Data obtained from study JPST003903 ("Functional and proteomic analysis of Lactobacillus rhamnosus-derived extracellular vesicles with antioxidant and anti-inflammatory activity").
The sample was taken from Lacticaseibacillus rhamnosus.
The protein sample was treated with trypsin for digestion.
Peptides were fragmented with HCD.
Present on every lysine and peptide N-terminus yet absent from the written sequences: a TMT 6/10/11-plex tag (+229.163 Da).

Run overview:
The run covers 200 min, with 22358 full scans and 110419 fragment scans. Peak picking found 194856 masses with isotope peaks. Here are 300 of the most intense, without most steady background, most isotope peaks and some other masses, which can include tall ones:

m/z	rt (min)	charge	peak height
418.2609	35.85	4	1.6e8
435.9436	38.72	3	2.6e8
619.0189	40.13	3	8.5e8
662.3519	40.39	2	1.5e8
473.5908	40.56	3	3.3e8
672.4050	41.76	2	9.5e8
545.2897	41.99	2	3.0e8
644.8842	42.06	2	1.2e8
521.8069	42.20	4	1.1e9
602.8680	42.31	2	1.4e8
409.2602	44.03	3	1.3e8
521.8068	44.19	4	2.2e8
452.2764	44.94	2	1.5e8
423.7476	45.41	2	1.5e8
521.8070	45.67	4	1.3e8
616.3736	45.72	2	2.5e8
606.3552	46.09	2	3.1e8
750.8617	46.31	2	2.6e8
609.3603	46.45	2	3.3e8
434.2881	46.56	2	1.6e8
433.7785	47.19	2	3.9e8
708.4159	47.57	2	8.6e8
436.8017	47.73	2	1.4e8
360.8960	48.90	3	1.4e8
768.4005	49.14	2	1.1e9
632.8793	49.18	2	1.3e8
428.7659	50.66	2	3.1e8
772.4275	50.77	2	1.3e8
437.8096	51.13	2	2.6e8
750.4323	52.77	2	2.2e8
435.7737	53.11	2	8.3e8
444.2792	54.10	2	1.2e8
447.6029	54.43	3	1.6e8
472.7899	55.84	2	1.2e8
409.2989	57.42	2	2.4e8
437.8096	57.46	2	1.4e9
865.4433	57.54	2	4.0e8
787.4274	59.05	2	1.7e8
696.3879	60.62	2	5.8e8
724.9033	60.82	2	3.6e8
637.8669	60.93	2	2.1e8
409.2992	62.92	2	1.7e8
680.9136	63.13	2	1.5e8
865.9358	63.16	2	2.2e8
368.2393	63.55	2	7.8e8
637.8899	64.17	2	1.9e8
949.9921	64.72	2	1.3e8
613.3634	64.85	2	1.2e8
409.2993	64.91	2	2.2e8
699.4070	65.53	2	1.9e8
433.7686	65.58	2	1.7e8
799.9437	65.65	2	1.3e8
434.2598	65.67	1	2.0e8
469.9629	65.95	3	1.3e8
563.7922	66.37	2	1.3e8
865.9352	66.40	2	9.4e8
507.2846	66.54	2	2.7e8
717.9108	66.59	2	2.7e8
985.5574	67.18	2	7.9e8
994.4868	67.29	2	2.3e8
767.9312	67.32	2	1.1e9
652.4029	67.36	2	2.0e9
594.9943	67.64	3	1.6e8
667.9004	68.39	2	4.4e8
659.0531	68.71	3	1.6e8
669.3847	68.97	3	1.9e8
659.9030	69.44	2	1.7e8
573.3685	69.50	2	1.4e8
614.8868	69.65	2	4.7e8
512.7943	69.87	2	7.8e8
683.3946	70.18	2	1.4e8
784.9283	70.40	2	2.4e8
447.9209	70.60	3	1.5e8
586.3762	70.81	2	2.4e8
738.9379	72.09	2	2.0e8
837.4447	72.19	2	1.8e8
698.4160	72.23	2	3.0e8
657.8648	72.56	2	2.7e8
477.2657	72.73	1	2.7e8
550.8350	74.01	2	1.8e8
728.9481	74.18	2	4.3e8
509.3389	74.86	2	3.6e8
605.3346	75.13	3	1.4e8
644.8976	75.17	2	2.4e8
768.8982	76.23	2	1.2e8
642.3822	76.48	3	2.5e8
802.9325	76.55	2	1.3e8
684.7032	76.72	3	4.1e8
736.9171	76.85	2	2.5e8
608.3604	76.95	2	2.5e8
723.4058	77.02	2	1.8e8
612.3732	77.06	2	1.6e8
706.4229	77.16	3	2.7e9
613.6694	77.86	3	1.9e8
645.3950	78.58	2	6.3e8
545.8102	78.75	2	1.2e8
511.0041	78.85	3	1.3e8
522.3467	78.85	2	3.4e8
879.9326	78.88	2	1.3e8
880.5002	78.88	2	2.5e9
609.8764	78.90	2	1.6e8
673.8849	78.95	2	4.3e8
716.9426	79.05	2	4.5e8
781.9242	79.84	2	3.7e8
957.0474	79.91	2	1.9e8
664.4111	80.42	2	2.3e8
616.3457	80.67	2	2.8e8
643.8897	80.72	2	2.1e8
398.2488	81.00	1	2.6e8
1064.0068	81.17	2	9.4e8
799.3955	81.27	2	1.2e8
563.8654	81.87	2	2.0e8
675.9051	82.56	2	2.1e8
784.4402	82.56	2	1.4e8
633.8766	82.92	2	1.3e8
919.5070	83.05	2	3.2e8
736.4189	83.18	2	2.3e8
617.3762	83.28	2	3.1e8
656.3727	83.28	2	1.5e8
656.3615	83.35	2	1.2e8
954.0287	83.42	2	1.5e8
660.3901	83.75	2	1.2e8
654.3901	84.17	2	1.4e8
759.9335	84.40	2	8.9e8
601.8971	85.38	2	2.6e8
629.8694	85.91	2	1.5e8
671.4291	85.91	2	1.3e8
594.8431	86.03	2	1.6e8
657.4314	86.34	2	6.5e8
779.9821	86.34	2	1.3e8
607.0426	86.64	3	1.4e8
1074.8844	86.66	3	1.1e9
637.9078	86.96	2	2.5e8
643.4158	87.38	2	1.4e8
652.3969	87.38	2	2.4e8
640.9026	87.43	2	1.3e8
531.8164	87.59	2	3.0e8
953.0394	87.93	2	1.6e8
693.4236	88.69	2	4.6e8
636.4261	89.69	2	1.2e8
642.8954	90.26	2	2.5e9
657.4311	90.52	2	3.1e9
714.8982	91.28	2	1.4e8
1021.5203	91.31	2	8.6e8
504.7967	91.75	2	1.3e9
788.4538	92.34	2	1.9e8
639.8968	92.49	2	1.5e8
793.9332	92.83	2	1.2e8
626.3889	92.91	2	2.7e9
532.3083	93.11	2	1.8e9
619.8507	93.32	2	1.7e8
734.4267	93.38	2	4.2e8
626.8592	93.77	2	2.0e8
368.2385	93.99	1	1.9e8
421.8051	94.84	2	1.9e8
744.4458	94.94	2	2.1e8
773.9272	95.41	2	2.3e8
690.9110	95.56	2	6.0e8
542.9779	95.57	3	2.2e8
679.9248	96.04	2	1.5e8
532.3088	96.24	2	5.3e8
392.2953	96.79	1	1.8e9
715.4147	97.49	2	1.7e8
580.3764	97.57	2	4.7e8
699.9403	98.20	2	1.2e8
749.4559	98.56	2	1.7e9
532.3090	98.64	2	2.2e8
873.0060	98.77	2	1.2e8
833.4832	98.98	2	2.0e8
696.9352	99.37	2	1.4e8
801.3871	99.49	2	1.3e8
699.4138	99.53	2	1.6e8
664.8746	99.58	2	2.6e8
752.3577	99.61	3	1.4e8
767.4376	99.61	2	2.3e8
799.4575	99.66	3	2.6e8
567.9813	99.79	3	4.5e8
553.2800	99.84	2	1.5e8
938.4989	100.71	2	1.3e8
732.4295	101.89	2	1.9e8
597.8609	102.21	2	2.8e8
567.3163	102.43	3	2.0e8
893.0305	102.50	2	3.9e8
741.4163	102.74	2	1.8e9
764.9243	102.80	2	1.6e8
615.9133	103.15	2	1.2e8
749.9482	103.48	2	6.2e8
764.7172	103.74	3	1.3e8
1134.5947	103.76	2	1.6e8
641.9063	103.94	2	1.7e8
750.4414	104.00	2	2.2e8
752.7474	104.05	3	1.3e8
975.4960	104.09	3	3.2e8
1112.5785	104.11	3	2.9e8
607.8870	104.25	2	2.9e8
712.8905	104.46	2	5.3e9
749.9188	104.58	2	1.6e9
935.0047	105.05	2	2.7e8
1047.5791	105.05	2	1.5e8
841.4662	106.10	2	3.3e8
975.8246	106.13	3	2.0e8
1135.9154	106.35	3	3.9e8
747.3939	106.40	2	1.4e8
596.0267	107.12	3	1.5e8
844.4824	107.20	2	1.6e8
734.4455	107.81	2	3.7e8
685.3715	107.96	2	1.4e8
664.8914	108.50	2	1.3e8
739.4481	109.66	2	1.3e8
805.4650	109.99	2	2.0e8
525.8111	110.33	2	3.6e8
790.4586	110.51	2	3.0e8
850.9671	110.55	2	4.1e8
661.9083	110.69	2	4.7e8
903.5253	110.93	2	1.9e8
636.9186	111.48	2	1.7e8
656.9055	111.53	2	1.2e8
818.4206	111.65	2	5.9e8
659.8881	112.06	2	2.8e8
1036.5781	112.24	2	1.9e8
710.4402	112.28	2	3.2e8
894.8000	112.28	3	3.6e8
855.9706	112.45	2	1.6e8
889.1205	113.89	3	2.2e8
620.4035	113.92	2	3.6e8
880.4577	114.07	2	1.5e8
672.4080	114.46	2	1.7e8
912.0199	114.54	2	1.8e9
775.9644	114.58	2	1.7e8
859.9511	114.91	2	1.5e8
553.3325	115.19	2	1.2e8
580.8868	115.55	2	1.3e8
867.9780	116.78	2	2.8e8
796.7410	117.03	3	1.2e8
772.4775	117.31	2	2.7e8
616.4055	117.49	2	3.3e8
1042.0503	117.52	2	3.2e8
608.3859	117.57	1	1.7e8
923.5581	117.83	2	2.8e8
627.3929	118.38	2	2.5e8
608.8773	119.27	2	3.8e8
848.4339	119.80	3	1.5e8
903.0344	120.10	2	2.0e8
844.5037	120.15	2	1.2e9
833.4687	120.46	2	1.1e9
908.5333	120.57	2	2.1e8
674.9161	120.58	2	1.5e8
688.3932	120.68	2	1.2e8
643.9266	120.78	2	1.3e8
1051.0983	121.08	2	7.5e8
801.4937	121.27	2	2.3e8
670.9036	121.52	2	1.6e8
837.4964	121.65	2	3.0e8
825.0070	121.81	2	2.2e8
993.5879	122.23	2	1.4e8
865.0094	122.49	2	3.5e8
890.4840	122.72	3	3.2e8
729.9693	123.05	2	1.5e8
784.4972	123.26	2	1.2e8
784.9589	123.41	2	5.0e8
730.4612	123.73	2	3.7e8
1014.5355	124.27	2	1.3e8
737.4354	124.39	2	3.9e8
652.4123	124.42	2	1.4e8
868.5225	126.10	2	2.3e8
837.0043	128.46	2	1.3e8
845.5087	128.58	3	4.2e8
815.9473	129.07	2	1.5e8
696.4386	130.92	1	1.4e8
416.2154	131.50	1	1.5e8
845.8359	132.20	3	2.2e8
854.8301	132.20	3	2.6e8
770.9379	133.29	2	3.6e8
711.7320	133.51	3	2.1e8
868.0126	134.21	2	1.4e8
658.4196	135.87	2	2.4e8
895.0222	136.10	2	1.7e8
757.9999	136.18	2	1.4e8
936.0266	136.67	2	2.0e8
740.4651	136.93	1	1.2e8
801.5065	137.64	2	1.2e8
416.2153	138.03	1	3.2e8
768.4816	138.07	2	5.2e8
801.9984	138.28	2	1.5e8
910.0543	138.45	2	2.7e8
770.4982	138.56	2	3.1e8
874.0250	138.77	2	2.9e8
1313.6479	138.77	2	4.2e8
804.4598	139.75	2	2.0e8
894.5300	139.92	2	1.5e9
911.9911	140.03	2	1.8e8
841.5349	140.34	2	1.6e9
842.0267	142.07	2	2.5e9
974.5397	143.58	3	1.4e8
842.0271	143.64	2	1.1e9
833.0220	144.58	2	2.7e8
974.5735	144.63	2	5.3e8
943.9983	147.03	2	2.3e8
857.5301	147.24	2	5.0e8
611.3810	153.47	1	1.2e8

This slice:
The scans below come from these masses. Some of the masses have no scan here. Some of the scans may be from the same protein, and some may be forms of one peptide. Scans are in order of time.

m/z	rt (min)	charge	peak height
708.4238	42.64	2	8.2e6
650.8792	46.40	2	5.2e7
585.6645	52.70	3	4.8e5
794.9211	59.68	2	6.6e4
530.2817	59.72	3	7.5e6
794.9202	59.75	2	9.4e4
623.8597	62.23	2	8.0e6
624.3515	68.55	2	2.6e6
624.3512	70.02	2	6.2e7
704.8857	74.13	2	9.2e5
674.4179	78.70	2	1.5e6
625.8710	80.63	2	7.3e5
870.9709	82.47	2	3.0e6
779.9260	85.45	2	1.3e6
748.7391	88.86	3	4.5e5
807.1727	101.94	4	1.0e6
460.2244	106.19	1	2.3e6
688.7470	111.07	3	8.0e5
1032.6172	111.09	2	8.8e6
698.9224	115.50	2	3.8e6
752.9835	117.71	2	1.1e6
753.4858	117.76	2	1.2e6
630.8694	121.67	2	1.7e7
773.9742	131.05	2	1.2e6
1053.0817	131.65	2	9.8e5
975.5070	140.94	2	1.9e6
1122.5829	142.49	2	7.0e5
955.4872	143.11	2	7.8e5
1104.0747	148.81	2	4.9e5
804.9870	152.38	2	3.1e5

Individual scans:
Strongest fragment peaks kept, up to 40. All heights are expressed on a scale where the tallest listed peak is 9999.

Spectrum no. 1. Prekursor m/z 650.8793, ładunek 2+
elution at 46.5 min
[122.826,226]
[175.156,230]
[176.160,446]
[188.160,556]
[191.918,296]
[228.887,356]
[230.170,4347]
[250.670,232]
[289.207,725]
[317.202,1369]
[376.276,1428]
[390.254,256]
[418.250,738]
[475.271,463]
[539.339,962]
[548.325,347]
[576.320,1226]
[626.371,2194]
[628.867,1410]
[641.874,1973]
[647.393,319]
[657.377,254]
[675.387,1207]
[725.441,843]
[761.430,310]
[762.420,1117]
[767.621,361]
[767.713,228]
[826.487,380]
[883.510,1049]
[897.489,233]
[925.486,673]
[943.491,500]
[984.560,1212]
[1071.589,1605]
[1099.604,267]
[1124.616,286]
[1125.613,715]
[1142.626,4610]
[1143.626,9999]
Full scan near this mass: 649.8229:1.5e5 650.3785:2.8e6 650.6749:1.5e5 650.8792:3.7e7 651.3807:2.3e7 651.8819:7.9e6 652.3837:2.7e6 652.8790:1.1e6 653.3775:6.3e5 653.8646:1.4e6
Ions assigned: 376.276 = y(1) +K | 539.339 = y(2) +Y | 626.371 = y(3) +S | 725.441 = y(4) +V | 826.487 = y(5) +T | 883.510 = y(6) +G | 984.560 = y(7) +T | 317.202 = b(1) +S | 418.250 = b(2) +T | 475.271 = b(3) +G | 576.320 = b(4) +T | 675.387 = b(5) +V | 762.420 = b(6) +S | 925.486 = b(7) +Y | 657.377 = b(5)-H2O | 289.207 = a(1) | 390.254 = a(2) | 548.325 = a(4) | 647.393 = a(5) | 897.489 = a(7) | 641.874 = precursor-H2O++ | 230.170 = tag ion
Match: STGTVSYK
Conf.: secure, 99%
Other candidates: nothing close
Protein: C40 family peptidase (HWN39_11970, A0A7Y7QI38)

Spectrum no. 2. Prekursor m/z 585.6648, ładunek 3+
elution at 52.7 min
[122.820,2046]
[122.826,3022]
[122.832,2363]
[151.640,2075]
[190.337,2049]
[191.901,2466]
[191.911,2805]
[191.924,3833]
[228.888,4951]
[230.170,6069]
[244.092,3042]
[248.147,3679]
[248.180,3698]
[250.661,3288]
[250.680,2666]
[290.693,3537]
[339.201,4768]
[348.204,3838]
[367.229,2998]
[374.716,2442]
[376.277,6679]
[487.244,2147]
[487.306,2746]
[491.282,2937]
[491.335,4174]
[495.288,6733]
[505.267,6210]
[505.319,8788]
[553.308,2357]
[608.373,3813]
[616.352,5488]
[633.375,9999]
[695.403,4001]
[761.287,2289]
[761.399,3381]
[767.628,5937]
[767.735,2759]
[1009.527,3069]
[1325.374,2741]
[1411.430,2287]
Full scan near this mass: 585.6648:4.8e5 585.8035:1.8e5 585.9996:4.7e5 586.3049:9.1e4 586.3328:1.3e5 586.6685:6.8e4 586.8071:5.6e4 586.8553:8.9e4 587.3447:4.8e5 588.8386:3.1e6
Ions assigned: 376.277 = y(1) +K | 505.319 = y(2) +E | 633.375 = y(3) +Q | 367.229 = b(1) +H | 495.288 = b(2) +Q | 248.147 = b(2)++ | 608.373 = b(3) +I | 695.403 = b(4) +S | 348.204 = b(4)++ | 1009.527 = b(7) +AQD | 505.267 = b(7)++ | 487.306 = y(2)-H2O | 616.352 = y(3)-NH3 | 339.201 = b(4)-H2O++ | 374.716 = b(5)-H2O++ | 244.092 = int QD | 230.170 = tag ion
Match: HQISAQDLQEK
Conf.: secure, 99%
Other candidates: nothing close
Protein: 5-methyltetrahydropteroyltriglutamate--homocysteine methyltransferase (metE, A0A508YQ80)

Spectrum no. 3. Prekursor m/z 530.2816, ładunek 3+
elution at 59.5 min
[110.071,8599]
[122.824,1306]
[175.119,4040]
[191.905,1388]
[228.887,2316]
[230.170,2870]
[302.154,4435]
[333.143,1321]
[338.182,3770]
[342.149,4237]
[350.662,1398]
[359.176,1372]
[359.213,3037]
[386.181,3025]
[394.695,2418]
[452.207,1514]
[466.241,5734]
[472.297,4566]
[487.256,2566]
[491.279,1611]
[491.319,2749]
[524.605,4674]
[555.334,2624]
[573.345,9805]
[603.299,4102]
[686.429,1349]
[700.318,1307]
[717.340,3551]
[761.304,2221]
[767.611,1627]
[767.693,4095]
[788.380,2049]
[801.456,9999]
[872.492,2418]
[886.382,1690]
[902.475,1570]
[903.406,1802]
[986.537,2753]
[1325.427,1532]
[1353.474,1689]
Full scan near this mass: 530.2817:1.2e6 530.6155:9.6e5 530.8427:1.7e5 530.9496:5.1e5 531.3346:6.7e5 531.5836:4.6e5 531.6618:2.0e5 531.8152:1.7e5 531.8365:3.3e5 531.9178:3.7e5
Ions assigned: 175.119 = y(1) +R | 338.182 = y(2) +Y | 466.241 = y(3) +Q | 603.299 = y(4) +H | 302.154 = y(4)++ | 717.340 = y(5) +N | 359.176 = y(5)++ | 788.380 = y(6) +A | 394.695 = y(6)++ | 903.406 = y(7) +D | 452.207 = y(7)++ | 359.213 = b(1) +E | 472.297 = b(2) +L | 573.345 = b(3) +T | 686.429 = b(4) +L | 801.456 = b(5) +D | 872.492 = b(6) +A | 986.537 = b(7) +N | 700.318 = y(5)-NH3 | 350.662 = y(5)-NH3++ | 386.181 = y(6)-NH3++ | 886.382 = y(7)-NH3 | 555.334 = b(3)-H2O | 524.605 = precursor-NH3+++ | 110.071 = immonium H | 230.170 = tag ion
Match: ELTLDANHQYR
Conf.: secure, 99%
Other candidates: nothing close
Protein: TIGR00266 family protein (E6L36_03920, A0A7X2M2G4)

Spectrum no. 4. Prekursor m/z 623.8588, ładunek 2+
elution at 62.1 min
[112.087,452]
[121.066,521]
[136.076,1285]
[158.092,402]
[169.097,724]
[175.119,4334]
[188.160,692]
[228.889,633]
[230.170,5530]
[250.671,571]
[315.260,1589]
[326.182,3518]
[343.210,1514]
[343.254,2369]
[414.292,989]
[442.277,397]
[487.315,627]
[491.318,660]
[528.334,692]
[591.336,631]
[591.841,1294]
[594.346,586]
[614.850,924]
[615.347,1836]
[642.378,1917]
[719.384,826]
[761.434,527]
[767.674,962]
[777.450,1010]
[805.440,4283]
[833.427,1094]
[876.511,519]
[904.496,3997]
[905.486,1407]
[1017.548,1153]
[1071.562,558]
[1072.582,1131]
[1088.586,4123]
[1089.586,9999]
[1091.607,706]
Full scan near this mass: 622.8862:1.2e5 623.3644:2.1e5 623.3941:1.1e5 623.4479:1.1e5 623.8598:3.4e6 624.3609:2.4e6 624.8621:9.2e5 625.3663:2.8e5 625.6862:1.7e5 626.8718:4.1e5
Ions assigned: 175.119 = y(1) +R | 343.210 = y(3) +PA | 442.277 = y(4) +V | 719.384 = y(7) +GGY | 833.427 = y(8) +N | 343.254 = b(1) +L | 414.292 = b(2) +A | 528.334 = b(3) +N | 642.378 = b(5) +GG | 805.440 = b(6) +Y | 158.092 = y(1)-NH3 | 326.182 = y(3)-NH3 | 315.260 = a(1) | 777.450 = a(6) | 614.850 = precursor-H2O++ | 615.347 = precursor-NH3++ | 169.097 = int PA | 112.087 = immonium R-NH3 | 136.076 = immonium Y | 230.170 = tag ion
Match: LANGGYVPAR
Conf.: secure, 99%
Other candidates: nothing close
Protein: C40 family peptidase (HWN39_11970, A0A7Y7QI38)

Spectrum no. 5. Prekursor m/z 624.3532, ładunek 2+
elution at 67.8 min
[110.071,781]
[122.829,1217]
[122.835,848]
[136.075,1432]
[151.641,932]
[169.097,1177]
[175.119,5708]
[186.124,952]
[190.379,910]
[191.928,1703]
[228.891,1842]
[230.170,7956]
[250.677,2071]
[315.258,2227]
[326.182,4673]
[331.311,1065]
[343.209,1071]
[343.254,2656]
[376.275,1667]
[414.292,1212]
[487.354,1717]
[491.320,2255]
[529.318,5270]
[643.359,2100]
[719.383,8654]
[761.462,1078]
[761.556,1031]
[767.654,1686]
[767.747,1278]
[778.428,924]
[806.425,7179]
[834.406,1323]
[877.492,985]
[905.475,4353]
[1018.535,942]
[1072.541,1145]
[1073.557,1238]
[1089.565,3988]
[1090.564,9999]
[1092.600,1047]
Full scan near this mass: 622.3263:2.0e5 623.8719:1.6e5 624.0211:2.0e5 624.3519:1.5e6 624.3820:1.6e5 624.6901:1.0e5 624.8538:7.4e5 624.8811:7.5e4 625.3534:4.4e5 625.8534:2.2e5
Against scan 4, the neutral mass is about 0.99 Da heavier. The peaks in common include scan 4's b(1), b(2), y(1), y(3) and y(7). Shifted by that mass: that scan's b(3) to 529.318, b(5) to 643.359, b(6) to 806.425, y(8) to 834.406.
Ions assigned: 175.119 = y(1) +R | 343.209 = y(3) +PA | 719.383 = y(7) | 834.406 = y(8) +N(deam) | 343.254 = b(1) +L | 414.292 = b(2) +A | 529.318 = b(3) +N(deam) | 643.359 = b(5) +GG | 806.425 = b(6) +Y | 326.182 = y(3)-NH3 | 315.258 = a(1) | 778.428 = a(6) | 169.097 = int PA | 136.075 = immonium Y | 230.170 = tag ion
Match: LAN(deam)GGYVPAR
Conf.: secure, 99%
Other candidates: nothing close
Protein: C40 family peptidase (HWN39_11970, A0A7Y7QI38)

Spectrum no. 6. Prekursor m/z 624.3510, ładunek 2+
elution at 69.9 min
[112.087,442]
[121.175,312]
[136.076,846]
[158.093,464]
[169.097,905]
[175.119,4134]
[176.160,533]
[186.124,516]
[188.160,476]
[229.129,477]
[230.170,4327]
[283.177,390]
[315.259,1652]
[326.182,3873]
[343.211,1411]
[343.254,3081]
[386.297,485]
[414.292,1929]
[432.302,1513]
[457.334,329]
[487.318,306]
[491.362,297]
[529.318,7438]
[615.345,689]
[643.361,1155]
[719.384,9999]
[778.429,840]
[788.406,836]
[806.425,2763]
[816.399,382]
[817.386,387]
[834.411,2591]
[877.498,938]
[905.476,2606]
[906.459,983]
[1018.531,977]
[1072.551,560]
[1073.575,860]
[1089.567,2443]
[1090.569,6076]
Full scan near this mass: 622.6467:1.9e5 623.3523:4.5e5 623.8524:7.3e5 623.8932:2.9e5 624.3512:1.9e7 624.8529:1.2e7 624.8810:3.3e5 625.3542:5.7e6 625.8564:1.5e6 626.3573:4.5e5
Same precursor as scan 5, but 2 min later. The peaks in common include that scan's b(2), b(3), b(5), b(6), y(1), y(3), y(7) and y(8).
Ions assigned: 175.119 = y(1) +R | 343.211 = y(3) +PA | 719.384 = y(7) | 834.411 = y(8) +N(deam) | 343.254 = b(1) +L | 414.292 = b(2) +A | 529.318 = b(3) +N(deam) | 643.361 = b(5) +GG | 806.425 = b(6) +Y | 1073.575 = b(9) +VPA | 158.093 = y(1)-NH3 | 229.129 = y(2)-NH3 | 326.182 = y(3)-NH3 | 817.386 = y(8)-NH3 | 315.259 = a(1) | 386.297 = a(2) | 778.429 = a(6) | 615.345 = precursor-H2O++ | 169.097 = int PA | 112.087 = immonium R-NH3 | 136.076 = immonium Y | 230.170 = tag ion
Match: LAN(deam)GGYVPAR
Conf.: secure, 99%
Other candidates: nothing close
Protein: C40 family peptidase (HWN39_11970, A0A7Y7QI38)

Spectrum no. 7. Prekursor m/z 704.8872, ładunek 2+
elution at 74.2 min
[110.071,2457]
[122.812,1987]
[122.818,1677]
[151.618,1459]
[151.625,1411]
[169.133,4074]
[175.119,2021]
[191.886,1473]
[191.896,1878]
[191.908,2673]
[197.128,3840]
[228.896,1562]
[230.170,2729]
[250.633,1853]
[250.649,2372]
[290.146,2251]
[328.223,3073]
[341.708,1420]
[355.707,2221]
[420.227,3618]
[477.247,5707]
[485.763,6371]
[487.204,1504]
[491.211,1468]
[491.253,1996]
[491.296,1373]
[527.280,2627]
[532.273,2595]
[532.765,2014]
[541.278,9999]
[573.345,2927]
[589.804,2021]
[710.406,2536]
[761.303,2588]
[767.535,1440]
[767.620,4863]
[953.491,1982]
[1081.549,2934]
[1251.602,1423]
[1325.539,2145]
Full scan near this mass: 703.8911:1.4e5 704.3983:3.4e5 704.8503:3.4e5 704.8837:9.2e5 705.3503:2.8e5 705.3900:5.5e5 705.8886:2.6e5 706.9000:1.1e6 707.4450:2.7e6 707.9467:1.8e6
Ions assigned: 328.223 = y(3) +PVL | 573.345 = b(3) +ELT | 710.406 = b(4) +H | 420.227 = b(5)++ +E | 953.491 = b(6) +N | 477.247 = b(6)++ | 1081.549 = b(7) +Q | 541.278 = b(7)++ | 589.804 = b(8)++ +P | 532.273 = b(7)-H2O++ | 532.765 = b(7)-NH3++ | 110.071 = immonium H | 230.170 = tag ion
Match: ELTHENQPVL
Conf.: secure, 99%
Other candidates: nothing close
Protein: 5-methyltetrahydropteroyltriglutamate--homocysteine methyltransferase (metE, A0A508YQ80)

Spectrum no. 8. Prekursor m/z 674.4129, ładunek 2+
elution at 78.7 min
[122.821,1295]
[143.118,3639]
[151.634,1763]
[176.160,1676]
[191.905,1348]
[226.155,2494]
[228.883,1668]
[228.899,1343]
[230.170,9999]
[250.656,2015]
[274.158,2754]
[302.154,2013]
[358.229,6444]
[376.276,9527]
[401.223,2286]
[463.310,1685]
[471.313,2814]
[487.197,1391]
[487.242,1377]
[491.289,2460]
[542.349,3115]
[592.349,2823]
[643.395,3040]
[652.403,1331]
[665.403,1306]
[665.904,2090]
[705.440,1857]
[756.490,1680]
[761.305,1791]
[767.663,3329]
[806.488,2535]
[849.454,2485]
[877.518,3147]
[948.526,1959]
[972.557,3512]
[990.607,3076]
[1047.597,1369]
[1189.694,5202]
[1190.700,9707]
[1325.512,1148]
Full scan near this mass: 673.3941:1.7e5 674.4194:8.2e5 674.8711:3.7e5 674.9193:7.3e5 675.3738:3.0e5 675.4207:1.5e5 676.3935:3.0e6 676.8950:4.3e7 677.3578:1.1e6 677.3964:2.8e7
Ions assigned: 376.276 = y(1) +K | 592.349 = y(3) +TD | 705.440 = y(4) +I | 806.488 = y(5) +T | 877.518 = y(6) +A | 990.607 = y(7) +L | 358.229 = b(1) +Q | 471.313 = b(2) +L | 542.349 = b(3) +A | 643.395 = b(4) +T | 756.490 = b(5) +I | 972.557 = b(7) +TD | 665.403 = precursor-H2O++ | 665.904 = precursor-NH3++ | 230.170 = tag ion
Match: QLATITDK
Conf.: probable, 90%
Other candidates: nothing close
Protein: 5-methyltetrahydropteroyltriglutamate--homocysteine methyltransferase (metE, A0A508YQ80)

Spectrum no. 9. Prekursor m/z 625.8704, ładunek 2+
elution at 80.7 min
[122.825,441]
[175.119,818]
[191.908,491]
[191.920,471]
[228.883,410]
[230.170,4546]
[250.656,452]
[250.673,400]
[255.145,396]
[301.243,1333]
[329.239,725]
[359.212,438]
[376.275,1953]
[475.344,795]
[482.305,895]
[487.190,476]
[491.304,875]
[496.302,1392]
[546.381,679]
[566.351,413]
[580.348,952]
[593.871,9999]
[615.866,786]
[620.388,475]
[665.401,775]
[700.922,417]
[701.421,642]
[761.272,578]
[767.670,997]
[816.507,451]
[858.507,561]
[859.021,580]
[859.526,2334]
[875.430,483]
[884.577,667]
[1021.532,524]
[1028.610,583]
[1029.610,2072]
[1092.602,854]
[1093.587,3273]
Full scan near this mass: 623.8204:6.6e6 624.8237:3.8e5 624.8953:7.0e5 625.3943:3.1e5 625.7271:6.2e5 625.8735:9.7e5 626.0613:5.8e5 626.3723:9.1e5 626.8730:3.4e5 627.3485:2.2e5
Ions assigned: 175.119 = y(1) +R | 816.507 = b(6) | 255.145 = y(2)-NH3 | 230.170 = tag ion
Match: TTTIIGYPR
Conf.: uncertain, 55%
Other candidates: nothing close
Protein: 5-methyltetrahydropteroyltriglutamate--homocysteine methyltransferase (metE, A0A508YQ80), if the peptide is right

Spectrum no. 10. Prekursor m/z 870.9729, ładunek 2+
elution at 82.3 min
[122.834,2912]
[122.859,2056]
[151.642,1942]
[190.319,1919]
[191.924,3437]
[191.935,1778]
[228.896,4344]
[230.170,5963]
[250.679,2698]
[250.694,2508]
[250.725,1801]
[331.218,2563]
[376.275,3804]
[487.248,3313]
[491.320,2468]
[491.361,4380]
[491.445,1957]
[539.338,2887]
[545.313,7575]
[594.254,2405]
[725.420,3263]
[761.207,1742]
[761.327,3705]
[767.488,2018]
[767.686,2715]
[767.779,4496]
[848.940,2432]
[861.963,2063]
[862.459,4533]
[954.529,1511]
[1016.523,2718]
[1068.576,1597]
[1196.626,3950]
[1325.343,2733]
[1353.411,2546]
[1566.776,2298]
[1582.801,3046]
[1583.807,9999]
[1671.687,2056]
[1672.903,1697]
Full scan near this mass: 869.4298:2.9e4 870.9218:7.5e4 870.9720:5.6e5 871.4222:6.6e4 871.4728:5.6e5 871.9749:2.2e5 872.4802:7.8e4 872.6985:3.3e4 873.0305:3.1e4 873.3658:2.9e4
Ions assigned: 376.275 = y(1) +K | 539.338 = y(2) +Y | 725.420 = y(3) +W | 954.529 = y(6) +GAT | 1068.576 = y(7) +N | 1196.626 = y(8) +Q | 331.218 = b(1) +T | 545.313 = b(3) +VD | 1016.523 = b(8) | 861.963 = precursor-H2O++ | 862.459 = precursor-NH3++ | 230.170 = tag ion
Match: TVDQNGATWYK
Conf.: secure, 99%
Other candidates: nothing close
Protein: C40 family peptidase (HWN39_11970, A0A7Y7QI38)

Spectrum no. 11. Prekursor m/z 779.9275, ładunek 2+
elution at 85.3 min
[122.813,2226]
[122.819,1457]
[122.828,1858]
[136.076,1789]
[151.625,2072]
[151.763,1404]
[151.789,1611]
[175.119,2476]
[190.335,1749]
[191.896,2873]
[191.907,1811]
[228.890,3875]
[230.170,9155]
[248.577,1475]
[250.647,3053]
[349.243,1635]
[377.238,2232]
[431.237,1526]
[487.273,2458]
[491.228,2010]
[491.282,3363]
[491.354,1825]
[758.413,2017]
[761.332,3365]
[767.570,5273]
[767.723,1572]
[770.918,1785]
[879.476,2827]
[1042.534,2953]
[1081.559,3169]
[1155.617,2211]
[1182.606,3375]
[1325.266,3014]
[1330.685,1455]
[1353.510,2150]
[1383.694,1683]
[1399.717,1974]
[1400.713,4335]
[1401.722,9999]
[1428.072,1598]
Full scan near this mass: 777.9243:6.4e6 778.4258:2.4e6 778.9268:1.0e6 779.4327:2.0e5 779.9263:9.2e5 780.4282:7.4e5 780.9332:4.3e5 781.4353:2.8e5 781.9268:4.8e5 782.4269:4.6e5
Ions assigned: 175.119 = y(1) +R | 1081.559 = y(10) | 1182.606 = y(11) +T | 377.238 = b(1) +F | 879.476 = b(7) | 1042.534 = b(8) +Y | 1155.617 = b(9) +I | 349.243 = a(1) | 770.918 = precursor-H2O++ | 136.076 = immonium Y | 230.170 = tag ion
Match: FTGSGTVYIQTR
Conf.: probable, 90%
Other candidates: nothing close
Protein: TIGR00266 family protein (E6L36_03920, A0A7X2M2G4)

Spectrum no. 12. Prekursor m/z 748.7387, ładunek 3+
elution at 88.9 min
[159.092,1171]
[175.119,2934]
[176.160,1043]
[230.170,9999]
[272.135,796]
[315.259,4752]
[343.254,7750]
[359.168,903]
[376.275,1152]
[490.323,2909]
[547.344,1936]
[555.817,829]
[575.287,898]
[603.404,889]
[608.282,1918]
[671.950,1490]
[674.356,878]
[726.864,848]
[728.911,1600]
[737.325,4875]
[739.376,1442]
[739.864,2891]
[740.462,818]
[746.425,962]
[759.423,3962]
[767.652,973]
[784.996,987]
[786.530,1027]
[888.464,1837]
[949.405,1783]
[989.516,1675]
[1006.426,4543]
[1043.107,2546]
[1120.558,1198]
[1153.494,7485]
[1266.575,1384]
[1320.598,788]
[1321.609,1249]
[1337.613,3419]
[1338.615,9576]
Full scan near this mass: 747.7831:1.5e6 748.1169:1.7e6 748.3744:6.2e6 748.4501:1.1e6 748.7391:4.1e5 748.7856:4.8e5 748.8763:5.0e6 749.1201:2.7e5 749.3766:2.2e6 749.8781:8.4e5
Ions assigned: 376.275 = y(1) +K | 603.404 = y(3) +QV | 740.462 = y(4) +H | 555.817 = y(7)++ +PSW | 746.425 = b(6) | 159.092 = immonium W | 230.170 = tag ion
Match: SGATTVWNSPSWHQVK at M+1
Conf.: favoured, 65%
Other candidates: nothing close
Protein: C40 family peptidase (HWN39_11970, A0A7Y7QI38), if the peptide is right

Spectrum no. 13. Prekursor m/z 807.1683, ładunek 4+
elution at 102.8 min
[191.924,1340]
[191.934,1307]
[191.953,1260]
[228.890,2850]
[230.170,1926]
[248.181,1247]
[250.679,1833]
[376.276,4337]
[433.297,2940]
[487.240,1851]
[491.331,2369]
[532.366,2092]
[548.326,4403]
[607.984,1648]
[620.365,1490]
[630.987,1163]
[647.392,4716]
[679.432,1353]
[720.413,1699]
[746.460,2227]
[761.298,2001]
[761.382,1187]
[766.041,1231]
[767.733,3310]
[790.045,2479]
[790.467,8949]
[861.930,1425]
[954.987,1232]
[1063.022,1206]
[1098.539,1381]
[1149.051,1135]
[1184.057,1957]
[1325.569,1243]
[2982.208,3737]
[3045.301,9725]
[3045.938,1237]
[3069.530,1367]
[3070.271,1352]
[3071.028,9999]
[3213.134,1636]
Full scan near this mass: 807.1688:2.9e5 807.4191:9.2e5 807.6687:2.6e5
Ions assigned: nothing assigned
Match: not identified

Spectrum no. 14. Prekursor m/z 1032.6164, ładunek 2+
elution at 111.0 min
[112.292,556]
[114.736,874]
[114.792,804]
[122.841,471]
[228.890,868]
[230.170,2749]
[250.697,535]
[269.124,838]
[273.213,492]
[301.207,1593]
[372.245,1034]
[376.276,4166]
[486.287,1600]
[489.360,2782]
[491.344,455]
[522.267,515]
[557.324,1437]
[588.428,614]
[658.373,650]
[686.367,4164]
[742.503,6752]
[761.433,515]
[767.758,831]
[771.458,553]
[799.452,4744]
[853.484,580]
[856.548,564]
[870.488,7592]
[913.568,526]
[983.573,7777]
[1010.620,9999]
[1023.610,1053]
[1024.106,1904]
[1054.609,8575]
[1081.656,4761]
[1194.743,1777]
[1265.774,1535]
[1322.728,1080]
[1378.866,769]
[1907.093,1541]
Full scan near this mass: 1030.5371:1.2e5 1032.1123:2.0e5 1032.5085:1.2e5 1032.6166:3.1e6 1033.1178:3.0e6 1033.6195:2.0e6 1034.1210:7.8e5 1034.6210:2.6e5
Ions assigned: 376.276 = y(1) +K | 489.360 = y(2) +I | 588.428 = y(3) +V | 742.503 = y(5) +PG | 856.548 = y(6) +N | 913.568 = y(7) +G | 1010.620 = y(8) +P | 1081.656 = y(9) +A | 1194.743 = y(10) +I | 1265.774 = y(11) +A | 1378.866 = y(12) +L | 301.207 = b(1) +A | 372.245 = b(2) +A | 486.287 = b(3) +N | 557.324 = b(4) +A | 686.367 = b(5) +E | 799.452 = b(6) +L | 870.488 = b(7) +A | 983.573 = b(8) +I | 1054.609 = b(9) +A | 1322.728 = b(12) +PGN | 273.213 = a(1) | 658.373 = a(5) | 771.458 = a(6) | 1023.610 = precursor-H2O++ | 1024.106 = precursor-NH3++ | 269.124 = int PGN | 522.267 = int PGNPGV | 230.170 = tag ion
Match: AANAELAIAPGNPGVIK
Conf.: secure, 99%
Other candidates: nothing close
Protein: TIGR00266 family protein (E6L36_03920, A0A7X2M2G4)

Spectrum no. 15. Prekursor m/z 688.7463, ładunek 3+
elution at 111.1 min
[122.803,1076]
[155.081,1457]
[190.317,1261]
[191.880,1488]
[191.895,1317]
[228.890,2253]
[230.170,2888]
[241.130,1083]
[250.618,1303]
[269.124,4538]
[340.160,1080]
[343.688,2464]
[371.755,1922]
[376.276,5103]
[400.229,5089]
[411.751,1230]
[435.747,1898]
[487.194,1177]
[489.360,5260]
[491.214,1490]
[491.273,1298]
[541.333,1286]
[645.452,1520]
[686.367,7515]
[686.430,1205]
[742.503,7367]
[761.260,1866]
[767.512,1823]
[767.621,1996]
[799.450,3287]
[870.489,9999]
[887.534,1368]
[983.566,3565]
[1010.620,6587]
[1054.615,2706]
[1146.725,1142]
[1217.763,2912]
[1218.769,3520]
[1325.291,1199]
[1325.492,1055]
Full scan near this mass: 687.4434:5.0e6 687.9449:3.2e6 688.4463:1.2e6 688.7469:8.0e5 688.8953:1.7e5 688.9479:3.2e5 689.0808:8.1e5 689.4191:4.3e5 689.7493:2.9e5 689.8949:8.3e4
The same neutral mass as scan 14, at another charge and at about the same time. Shared peaks include scan 14's b(6), b(7), b(8), b(9), y(1), y(2), y(5) and y(8).
Ions assigned: 376.276 = y(1) +K | 489.360 = y(2) +I | 645.452 = y(4) +GV | 742.503 = y(5) +P | 371.755 = y(5)++ | 1010.620 = y(8) +PGN | 541.333 = y(9)++ +A | 686.367 = b(5) | 799.450 = b(6) +L | 870.489 = b(7) +A | 983.566 = b(8) +I | 1054.615 = b(9) +A | 155.081 = int PG | 269.124 = int PGN | 340.160 = int APGN | 230.170 = tag ion
Match: AANAELAIAPGNPGVIK
Conf.: secure, 99%
Other candidates: nothing close
Protein: TIGR00266 family protein (E6L36_03920, A0A7X2M2G4)

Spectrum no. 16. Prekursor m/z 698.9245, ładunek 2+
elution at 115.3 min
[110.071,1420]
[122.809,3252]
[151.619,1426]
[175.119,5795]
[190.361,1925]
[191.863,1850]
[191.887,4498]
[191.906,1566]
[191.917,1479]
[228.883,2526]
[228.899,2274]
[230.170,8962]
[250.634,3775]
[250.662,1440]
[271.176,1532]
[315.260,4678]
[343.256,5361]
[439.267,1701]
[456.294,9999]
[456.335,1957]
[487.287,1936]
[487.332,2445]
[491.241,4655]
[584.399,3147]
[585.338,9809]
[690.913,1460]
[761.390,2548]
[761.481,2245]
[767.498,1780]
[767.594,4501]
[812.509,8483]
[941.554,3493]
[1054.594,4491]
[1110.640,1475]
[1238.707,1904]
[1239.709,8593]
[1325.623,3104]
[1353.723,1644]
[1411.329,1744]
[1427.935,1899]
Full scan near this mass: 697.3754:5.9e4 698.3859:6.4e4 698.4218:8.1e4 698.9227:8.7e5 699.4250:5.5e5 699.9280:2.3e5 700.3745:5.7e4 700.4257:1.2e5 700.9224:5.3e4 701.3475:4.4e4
Ions assigned: 175.119 = y(1) +R | 456.294 = y(4) +PAL | 585.338 = y(5) +E | 1054.594 = y(9) | 343.256 = b(1) +I | 456.335 = b(2) +I | 584.399 = b(3) +Q | 812.509 = b(5) +ID | 941.554 = b(6) +E | 271.176 = y(2)-NH3 | 439.267 = y(4)-NH3 | 315.260 = a(1) | 230.170 = tag ion
Match: IIQIDEPALR
Conf.: secure, 99%
Other candidates: nothing close
Protein: 5-methyltetrahydropteroyltriglutamate--homocysteine methyltransferase (metE, A0A508YQ80)

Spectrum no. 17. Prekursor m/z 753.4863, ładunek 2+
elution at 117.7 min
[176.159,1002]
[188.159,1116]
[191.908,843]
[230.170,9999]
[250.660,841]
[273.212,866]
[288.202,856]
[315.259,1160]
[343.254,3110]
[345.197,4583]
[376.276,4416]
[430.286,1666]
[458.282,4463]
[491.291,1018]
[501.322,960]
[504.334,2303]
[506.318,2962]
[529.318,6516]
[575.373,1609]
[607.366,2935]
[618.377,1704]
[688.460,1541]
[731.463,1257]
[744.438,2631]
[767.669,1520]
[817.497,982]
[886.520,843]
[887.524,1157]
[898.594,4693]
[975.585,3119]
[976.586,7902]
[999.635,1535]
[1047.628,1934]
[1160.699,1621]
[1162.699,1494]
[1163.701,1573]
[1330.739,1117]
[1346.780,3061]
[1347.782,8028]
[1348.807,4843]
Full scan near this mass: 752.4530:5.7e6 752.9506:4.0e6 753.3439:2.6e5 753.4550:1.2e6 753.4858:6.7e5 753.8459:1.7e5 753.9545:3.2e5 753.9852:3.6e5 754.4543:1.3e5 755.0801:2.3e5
Ions assigned: 376.276 = y(1) +K | 504.334 = y(2) +Q | 575.373 = y(3) +A | 688.460 = y(4) +L | 898.594 = y(6) +PI | 999.635 = y(7) +T | 1162.699 = y(8) +Y | 343.254 = b(1) +L | 506.318 = b(2) +Y | 607.366 = b(3) +T | 817.497 = b(5) +PI | 315.259 = a(1) | 230.170 = tag ion | 1163.701 = y(8) iso1
Match: LYTPILAQK at M+1
Conf.: secure, 99%
Other candidates: nothing close
Protein: 5-methyltetrahydropteroyltriglutamate--homocysteine methyltransferase (metE, A0A508YQ80)

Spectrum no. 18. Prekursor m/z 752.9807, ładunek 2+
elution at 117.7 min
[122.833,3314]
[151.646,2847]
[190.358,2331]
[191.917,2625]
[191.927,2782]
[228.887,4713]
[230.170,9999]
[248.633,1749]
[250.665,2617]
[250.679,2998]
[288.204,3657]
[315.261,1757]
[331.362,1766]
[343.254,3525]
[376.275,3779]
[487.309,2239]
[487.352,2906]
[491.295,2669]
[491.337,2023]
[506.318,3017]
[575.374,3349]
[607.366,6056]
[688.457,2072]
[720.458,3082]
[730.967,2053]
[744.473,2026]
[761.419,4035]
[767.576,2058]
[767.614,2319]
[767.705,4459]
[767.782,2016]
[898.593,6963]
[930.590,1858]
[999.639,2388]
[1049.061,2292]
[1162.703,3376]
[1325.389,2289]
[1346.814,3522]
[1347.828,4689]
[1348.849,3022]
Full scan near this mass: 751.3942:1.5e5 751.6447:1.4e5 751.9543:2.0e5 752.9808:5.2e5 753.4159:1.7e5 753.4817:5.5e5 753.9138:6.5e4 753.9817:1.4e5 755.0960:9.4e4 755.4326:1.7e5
Ions assigned: 376.275 = y(1) +K | 575.374 = y(3) +AQ | 688.457 = y(4) +L | 898.593 = y(6) +PI | 999.639 = y(7) +T | 1162.703 = y(8) +Y | 343.254 = b(1) +L | 506.318 = b(2) +Y | 607.366 = b(3) +T | 930.590 = b(6) +PIL | 487.309 = y(2)-NH3 | 315.261 = a(1) | 744.473 = precursor-NH3++ | 230.170 = tag ion
Match: LYTPILAQK
Conf.: secure, 99%
Other candidates: nothing close
Protein: 5-methyltetrahydropteroyltriglutamate--homocysteine methyltransferase (metE, A0A508YQ80)

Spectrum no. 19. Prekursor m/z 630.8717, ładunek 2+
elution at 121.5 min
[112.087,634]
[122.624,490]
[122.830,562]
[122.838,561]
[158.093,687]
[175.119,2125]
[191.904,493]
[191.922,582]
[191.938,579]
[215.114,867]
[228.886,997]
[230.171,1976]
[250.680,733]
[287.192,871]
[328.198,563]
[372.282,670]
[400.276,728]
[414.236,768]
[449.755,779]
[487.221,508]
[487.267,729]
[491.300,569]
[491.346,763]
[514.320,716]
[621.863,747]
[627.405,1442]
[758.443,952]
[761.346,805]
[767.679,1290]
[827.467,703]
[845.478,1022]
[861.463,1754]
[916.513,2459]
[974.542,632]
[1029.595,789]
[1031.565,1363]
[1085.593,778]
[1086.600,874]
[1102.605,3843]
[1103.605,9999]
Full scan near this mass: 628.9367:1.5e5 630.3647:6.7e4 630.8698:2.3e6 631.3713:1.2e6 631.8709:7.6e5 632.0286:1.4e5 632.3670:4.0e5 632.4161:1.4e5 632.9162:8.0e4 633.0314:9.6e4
Ions assigned: 175.119 = y(1) +R | 861.463 = y(9) | 974.542 = y(10) +L | 287.192 = b(1) +G | 400.276 = b(2) +L | 514.320 = b(4) +GG | 627.405 = b(5) +L | 758.443 = b(6) +M | 845.478 = b(7) +S | 916.513 = b(8) +A | 1029.595 = b(9) +I | 158.093 = y(1)-NH3 | 215.114 = y(2)-NH3 | 328.198 = y(3)-NH3 | 827.467 = b(7)-H2O | 372.282 = a(2) | 621.863 = precursor-H2O++ | 112.087 = immonium R-NH3 | 230.171 = tag ion
Match: GLGGLMSAIGR
Conf.: secure, 99%
Other candidates: nothing close
Protein: TIGR00266 family protein (E6L36_03920, A0A7X2M2G4)

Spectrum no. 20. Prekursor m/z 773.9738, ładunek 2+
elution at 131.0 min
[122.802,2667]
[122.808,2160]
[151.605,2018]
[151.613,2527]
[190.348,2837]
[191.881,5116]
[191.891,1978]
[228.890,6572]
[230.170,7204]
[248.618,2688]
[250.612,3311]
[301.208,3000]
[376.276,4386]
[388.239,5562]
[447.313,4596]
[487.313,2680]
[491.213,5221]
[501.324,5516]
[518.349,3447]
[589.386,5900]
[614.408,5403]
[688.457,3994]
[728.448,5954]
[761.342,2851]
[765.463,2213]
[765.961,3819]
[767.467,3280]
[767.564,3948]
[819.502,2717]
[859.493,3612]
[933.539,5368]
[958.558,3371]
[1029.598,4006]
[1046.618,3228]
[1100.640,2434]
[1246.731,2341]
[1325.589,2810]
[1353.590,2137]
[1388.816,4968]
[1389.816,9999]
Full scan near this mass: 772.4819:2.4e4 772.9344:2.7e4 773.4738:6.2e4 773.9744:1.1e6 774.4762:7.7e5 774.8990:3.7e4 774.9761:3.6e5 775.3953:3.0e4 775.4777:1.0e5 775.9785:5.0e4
Ions assigned: 376.276 = y(1) +K | 447.313 = y(2) +A | 518.349 = y(3) +A | 589.386 = y(4) +A | 688.457 = y(5) +V | 819.502 = y(6) +M | 933.539 = y(7) +N | 1046.618 = y(8) +I | 1246.731 = y(10) +SL | 301.208 = b(1) +A | 388.239 = b(2) +S | 501.324 = b(3) +L | 614.408 = b(4) +I | 728.448 = b(5) +N | 859.493 = b(6) +M | 958.558 = b(7) +V | 1029.598 = b(8) +A | 1100.640 = b(9) +A | 765.463 = precursor-NH3++ | 230.170 = tag ion | 765.961 = precursor-NH3++ iso1
Match: ASLINMVAAAK
Conf.: secure, 99%
Other candidates: nothing close
Protein: 5-methyltetrahydropteroyltriglutamate--homocysteine methyltransferase (metE, A0A508YQ80)

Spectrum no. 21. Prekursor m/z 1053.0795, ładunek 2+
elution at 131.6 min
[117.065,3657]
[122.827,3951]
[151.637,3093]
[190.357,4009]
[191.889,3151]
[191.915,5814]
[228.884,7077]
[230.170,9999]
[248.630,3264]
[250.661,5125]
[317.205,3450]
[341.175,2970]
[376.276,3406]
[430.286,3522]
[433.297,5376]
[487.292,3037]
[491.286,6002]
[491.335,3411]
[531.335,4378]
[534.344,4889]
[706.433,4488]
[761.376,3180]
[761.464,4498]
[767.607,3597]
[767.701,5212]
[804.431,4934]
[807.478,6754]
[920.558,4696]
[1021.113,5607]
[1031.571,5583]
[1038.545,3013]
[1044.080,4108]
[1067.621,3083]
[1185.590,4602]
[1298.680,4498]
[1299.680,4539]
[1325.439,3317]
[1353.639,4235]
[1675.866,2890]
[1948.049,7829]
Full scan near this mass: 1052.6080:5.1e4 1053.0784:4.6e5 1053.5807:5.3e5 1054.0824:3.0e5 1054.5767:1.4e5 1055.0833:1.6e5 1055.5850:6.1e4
Ions assigned: 376.276 = y(1) +K | 433.297 = y(2) +G | 534.344 = y(3) +T | 706.433 = y(5) +TA | 807.478 = y(6) +T | 920.558 = y(7) +I | 1067.621 = y(8) +F | 1675.866 = y(14) | 317.205 = b(1) +S | 430.286 = b(2) +I | 531.335 = b(3) +T | 804.431 = b(6) +SGE | 1038.545 = b(8) +SF | 1185.590 = b(9) +F | 1298.680 = b(10) +I | 1044.080 = precursor-H2O++ | 230.170 = tag ion | 1299.680 = b(10) iso1
Match: SITSGESFFITTATGK
Conf.: secure, 99%
Other candidates: nothing close
Protein: TIGR00266 family protein (E6L36_03920, A0A7X2M2G4)

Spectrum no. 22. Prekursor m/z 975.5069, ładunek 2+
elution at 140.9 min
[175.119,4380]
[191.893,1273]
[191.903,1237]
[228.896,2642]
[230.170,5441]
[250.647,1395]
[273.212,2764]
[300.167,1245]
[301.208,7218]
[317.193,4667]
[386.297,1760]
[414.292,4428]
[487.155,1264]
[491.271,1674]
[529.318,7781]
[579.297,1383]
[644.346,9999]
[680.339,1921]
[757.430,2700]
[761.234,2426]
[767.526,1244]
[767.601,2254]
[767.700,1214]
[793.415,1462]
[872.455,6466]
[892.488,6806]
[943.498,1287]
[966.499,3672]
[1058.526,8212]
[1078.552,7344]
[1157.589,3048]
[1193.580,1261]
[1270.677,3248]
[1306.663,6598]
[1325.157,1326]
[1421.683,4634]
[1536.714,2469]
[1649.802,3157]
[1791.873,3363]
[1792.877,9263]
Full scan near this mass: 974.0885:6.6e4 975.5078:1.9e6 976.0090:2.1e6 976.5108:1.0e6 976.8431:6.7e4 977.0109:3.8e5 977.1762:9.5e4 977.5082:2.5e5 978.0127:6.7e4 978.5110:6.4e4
Ions assigned: 175.119 = y(1) +R | 317.193 = y(3) +AA | 680.339 = y(6) +SFE | 793.415 = y(7) +I | 892.488 = y(8) +V | 1078.552 = y(10) +AD | 1193.580 = y(11) +D | 1306.663 = y(12) +L | 1421.683 = y(13) +D | 1536.714 = y(14) +D | 1649.802 = y(15) +I | 301.208 = b(1) +A | 414.292 = b(2) +I | 529.318 = b(3) +D | 644.346 = b(4) +D | 757.430 = b(5) +L | 872.455 = b(6) +D | 943.498 = b(7) +A | 1058.526 = b(8) +D | 1157.589 = b(9) +V | 1270.677 = b(10) +I | 300.167 = y(3)-NH3 | 273.212 = a(1) | 386.297 = a(2) | 966.499 = precursor-H2O++ | 230.170 = tag ion
Match: AIDDLDADVISFEAAR
Conf.: secure, 99%
Other candidates: nothing close
Protein: 5-methyltetrahydropteroyltriglutamate--homocysteine methyltransferase (metE, A0A508YQ80)

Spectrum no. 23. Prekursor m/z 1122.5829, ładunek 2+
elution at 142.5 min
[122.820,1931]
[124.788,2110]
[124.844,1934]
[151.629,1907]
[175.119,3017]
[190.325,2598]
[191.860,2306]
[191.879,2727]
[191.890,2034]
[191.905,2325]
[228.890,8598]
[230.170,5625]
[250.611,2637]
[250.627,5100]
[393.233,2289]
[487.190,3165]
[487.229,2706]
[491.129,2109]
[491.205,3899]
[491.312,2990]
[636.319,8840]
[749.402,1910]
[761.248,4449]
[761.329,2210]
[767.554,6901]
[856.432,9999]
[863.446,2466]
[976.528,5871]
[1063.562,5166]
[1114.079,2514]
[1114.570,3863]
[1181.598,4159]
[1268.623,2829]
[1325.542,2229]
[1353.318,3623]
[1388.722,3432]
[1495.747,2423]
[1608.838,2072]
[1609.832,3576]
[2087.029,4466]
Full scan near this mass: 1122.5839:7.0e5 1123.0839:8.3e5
Ions assigned: 175.119 = y(1) +R | 856.432 = y(7) | 1181.598 = y(10) +PLD | 1268.623 = y(11) +S | 1495.747 = y(13) +NL | 1608.838 = y(14) +L | 393.233 = b(1) +Y | 636.319 = b(3) +QD | 749.402 = b(4) +L | 863.446 = b(5) +N | 976.528 = b(6) +L | 1063.562 = b(7) +S | 1388.722 = b(10) +PLD | 230.170 = tag ion | 1609.832 = y(14) iso1
Match: YQDLNLSPLDTYFAQAR
Conf.: secure, 99%
Other candidates: nothing close
Protein: 5-methyltetrahydropteroyltriglutamate--homocysteine methyltransferase (metE, A0A508YQ80)

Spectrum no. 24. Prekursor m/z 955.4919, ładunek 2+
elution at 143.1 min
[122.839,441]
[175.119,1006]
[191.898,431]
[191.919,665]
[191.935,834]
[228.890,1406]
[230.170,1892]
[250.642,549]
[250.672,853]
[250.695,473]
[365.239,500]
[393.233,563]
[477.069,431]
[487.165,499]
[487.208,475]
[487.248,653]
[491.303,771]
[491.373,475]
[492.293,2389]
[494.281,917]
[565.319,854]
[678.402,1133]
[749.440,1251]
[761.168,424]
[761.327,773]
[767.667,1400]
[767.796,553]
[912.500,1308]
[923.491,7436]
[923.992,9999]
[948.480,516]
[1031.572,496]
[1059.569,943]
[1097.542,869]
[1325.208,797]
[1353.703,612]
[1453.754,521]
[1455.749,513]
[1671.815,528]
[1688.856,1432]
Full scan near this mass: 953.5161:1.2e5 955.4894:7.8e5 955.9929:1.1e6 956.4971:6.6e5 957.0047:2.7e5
Ions assigned: 175.119 = y(1) +R | 492.293 = y(4) +FAV | 393.233 = b(1) +Y | 494.281 = b(2) +T | 565.319 = b(3) +A | 678.402 = b(4) +L | 749.440 = b(5) +A | 912.500 = b(6) +Y | 1059.569 = b(7) +F | 1097.542 = y(9)-CH4SO | 1453.754 = y(13)-CH4SO | 365.239 = a(1) | 1031.572 = a(7) | 923.491 = precursor-CH4SO++ | 230.170 = tag ion | 923.992 = precursor-CH4SO++ iso1
Match: YTALAYFM(ox)PDFAVR
Conf.: secure, 98%
Other candidates: nothing close
Protein: C40 family peptidase (HWN39_11970, A0A7Y7QI38)

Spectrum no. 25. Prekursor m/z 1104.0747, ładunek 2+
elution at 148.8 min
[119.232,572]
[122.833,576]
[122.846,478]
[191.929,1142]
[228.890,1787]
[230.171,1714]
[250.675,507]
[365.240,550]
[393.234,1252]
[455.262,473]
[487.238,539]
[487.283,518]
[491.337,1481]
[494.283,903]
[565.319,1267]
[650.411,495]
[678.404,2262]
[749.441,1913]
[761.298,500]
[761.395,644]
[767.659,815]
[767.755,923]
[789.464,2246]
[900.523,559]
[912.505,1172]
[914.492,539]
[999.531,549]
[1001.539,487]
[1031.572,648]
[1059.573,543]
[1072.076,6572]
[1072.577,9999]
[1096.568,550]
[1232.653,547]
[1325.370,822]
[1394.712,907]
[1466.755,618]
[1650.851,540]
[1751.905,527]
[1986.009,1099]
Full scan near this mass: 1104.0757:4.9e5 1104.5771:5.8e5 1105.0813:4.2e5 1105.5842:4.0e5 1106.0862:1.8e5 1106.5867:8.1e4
Relative to scan 24, the neutral mass is about 297.17 Da heavier. The peaks in common include that scan's b(1), b(2), b(3), b(4), b(5), b(6) and b(7). Shifted by that mass: that scan's y(4) to 789.464 (y(7) here).
Ions assigned: 789.464 = y(7) | 1001.539 = y(9) +PD | 393.234 = b(1) +Y | 494.283 = b(2) +T | 565.319 = b(3) +A | 678.404 = b(4) +L | 749.441 = b(5) +A | 912.505 = b(6) +Y | 1059.573 = b(7) +F | 455.262 = y(4)-NH3 | 1394.712 = y(12)-CH4SO | 365.240 = a(1) | 650.411 = a(4) | 1031.572 = a(7) | 1072.076 = precursor-CH4SO++ | 230.171 = tag ion | 1072.577 = precursor-CH4SO++ iso1
Match: YTALAYFM(ox)PDFAVRPSL
Conf.: secure, 99%
Other candidates: nothing close
Protein: C40 family peptidase (HWN39_11970, A0A7Y7QI38)

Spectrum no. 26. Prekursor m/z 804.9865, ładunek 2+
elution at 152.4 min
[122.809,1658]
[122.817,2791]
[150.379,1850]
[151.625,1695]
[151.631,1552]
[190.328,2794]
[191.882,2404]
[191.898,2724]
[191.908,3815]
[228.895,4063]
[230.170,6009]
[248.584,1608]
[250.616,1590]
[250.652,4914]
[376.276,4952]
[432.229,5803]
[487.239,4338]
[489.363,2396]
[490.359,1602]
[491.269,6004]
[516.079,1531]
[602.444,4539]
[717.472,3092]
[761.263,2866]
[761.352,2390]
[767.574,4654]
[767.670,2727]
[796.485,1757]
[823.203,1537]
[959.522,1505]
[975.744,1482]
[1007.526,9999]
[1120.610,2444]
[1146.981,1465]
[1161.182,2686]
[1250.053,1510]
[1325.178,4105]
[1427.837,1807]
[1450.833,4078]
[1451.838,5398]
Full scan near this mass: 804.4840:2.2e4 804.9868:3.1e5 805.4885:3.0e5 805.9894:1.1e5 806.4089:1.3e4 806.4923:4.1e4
Ions assigned: 376.276 = y(1) +K | 489.363 = y(2) +L | 602.444 = y(3) +I | 717.472 = y(4) +D | 432.229 = b(2) +SD | 1007.526 = b(7) | 1120.610 = b(8) +I | 230.170 = tag ion
Match: SDFSLLDILK
Conf.: favoured, 80%
Other candidates: nothing close
Protein: 5-methyltetrahydropteroyltriglutamate--homocysteine methyltransferase (metE, A0A508YQ80), if the peptide is right

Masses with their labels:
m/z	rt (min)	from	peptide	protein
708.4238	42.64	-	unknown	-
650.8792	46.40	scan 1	STGTVSYK	C40 family peptidase (A0A7Y7QI38)
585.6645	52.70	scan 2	HQISAQDLQEK	metE
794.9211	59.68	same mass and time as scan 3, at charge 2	ELTLDANHQYR	TIGR00266 family protein (A0A7X2M2G4)
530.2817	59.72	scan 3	ELTLDANHQYR	TIGR00266 family protein (A0A7X2M2G4)
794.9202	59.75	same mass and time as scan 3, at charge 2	ELTLDANHQYR	TIGR00266 family protein (A0A7X2M2G4)
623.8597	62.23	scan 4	LANGGYVPAR	C40 family peptidase (A0A7Y7QI38)
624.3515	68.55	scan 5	LAN(deam)GGYVPAR	C40 family peptidase (A0A7Y7QI38)
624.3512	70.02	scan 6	LAN(deam)GGYVPAR	C40 family peptidase (A0A7Y7QI38)
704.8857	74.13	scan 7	ELTHENQPVL	metE
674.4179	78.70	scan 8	QLATITDK	metE
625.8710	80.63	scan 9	TTTIIGYPR (uncertain)	metE, if the peptide is right
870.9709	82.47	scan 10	TVDQNGATWYK	C40 family peptidase (A0A7Y7QI38)
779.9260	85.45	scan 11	FTGSGTVYIQTR	TIGR00266 family protein (A0A7X2M2G4)
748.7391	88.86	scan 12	SGATTVWNSPSWHQVK at M+1 (uncertain)	C40 family peptidase (A0A7Y7QI38), if the peptide is right
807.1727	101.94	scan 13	unknown	-
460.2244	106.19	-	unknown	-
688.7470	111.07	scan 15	AANAELAIAPGNPGVIK	TIGR00266 family protein (A0A7X2M2G4)
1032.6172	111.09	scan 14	AANAELAIAPGNPGVIK	TIGR00266 family protein (A0A7X2M2G4)
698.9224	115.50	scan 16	IIQIDEPALR	metE
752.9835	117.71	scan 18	LYTPILAQK	metE
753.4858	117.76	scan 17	LYTPILAQK at M+1	metE
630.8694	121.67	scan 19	GLGGLMSAIGR	TIGR00266 family protein (A0A7X2M2G4)
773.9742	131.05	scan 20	ASLINMVAAAK	metE
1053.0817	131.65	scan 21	SITSGESFFITTATGK	TIGR00266 family protein (A0A7X2M2G4)
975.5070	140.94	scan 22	AIDDLDADVISFEAAR	metE
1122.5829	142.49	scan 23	YQDLNLSPLDTYFAQAR	metE
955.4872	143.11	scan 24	YTALAYFM(ox)PDFAVR	C40 family peptidase (A0A7Y7QI38)
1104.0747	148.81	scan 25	YTALAYFM(ox)PDFAVRPSL	C40 family peptidase (A0A7Y7QI38)
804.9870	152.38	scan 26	SDFSLLDILK (uncertain)	metE, if the peptide is right

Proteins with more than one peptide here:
- Scans 1, 4, 5, 6, 10, 24 and 25: 5 peptides of C40 family peptidase (HWN39_11970, A0A7Y7QI38). These scans cover residues 33-40, 71-81, 194-203 and 492-508 of its 508 residues. Scan 12 may belong here too.
- Scans 2, 7, 8, 16, 17, 18, 20, 22 and 23: 8 peptides of 5-methyltetrahydropteroyltriglutamate--homocysteine methyltransferase (metE, A0A508YQ80). These scans cover residues 27-37, 82-98, 223-231, 309-316, 593-602, 652-667, 737-747 and 752-761 of its 761 residues. Scans 9 and 26 may belong here too.
- Scans 3, 11, 14, 15, 19 and 21: 5 peptides of TIGR00266 family protein (E6L36_03920, A0A7X2M2G4). These scans cover residues 51-105 and 205-216 of its 234 residues.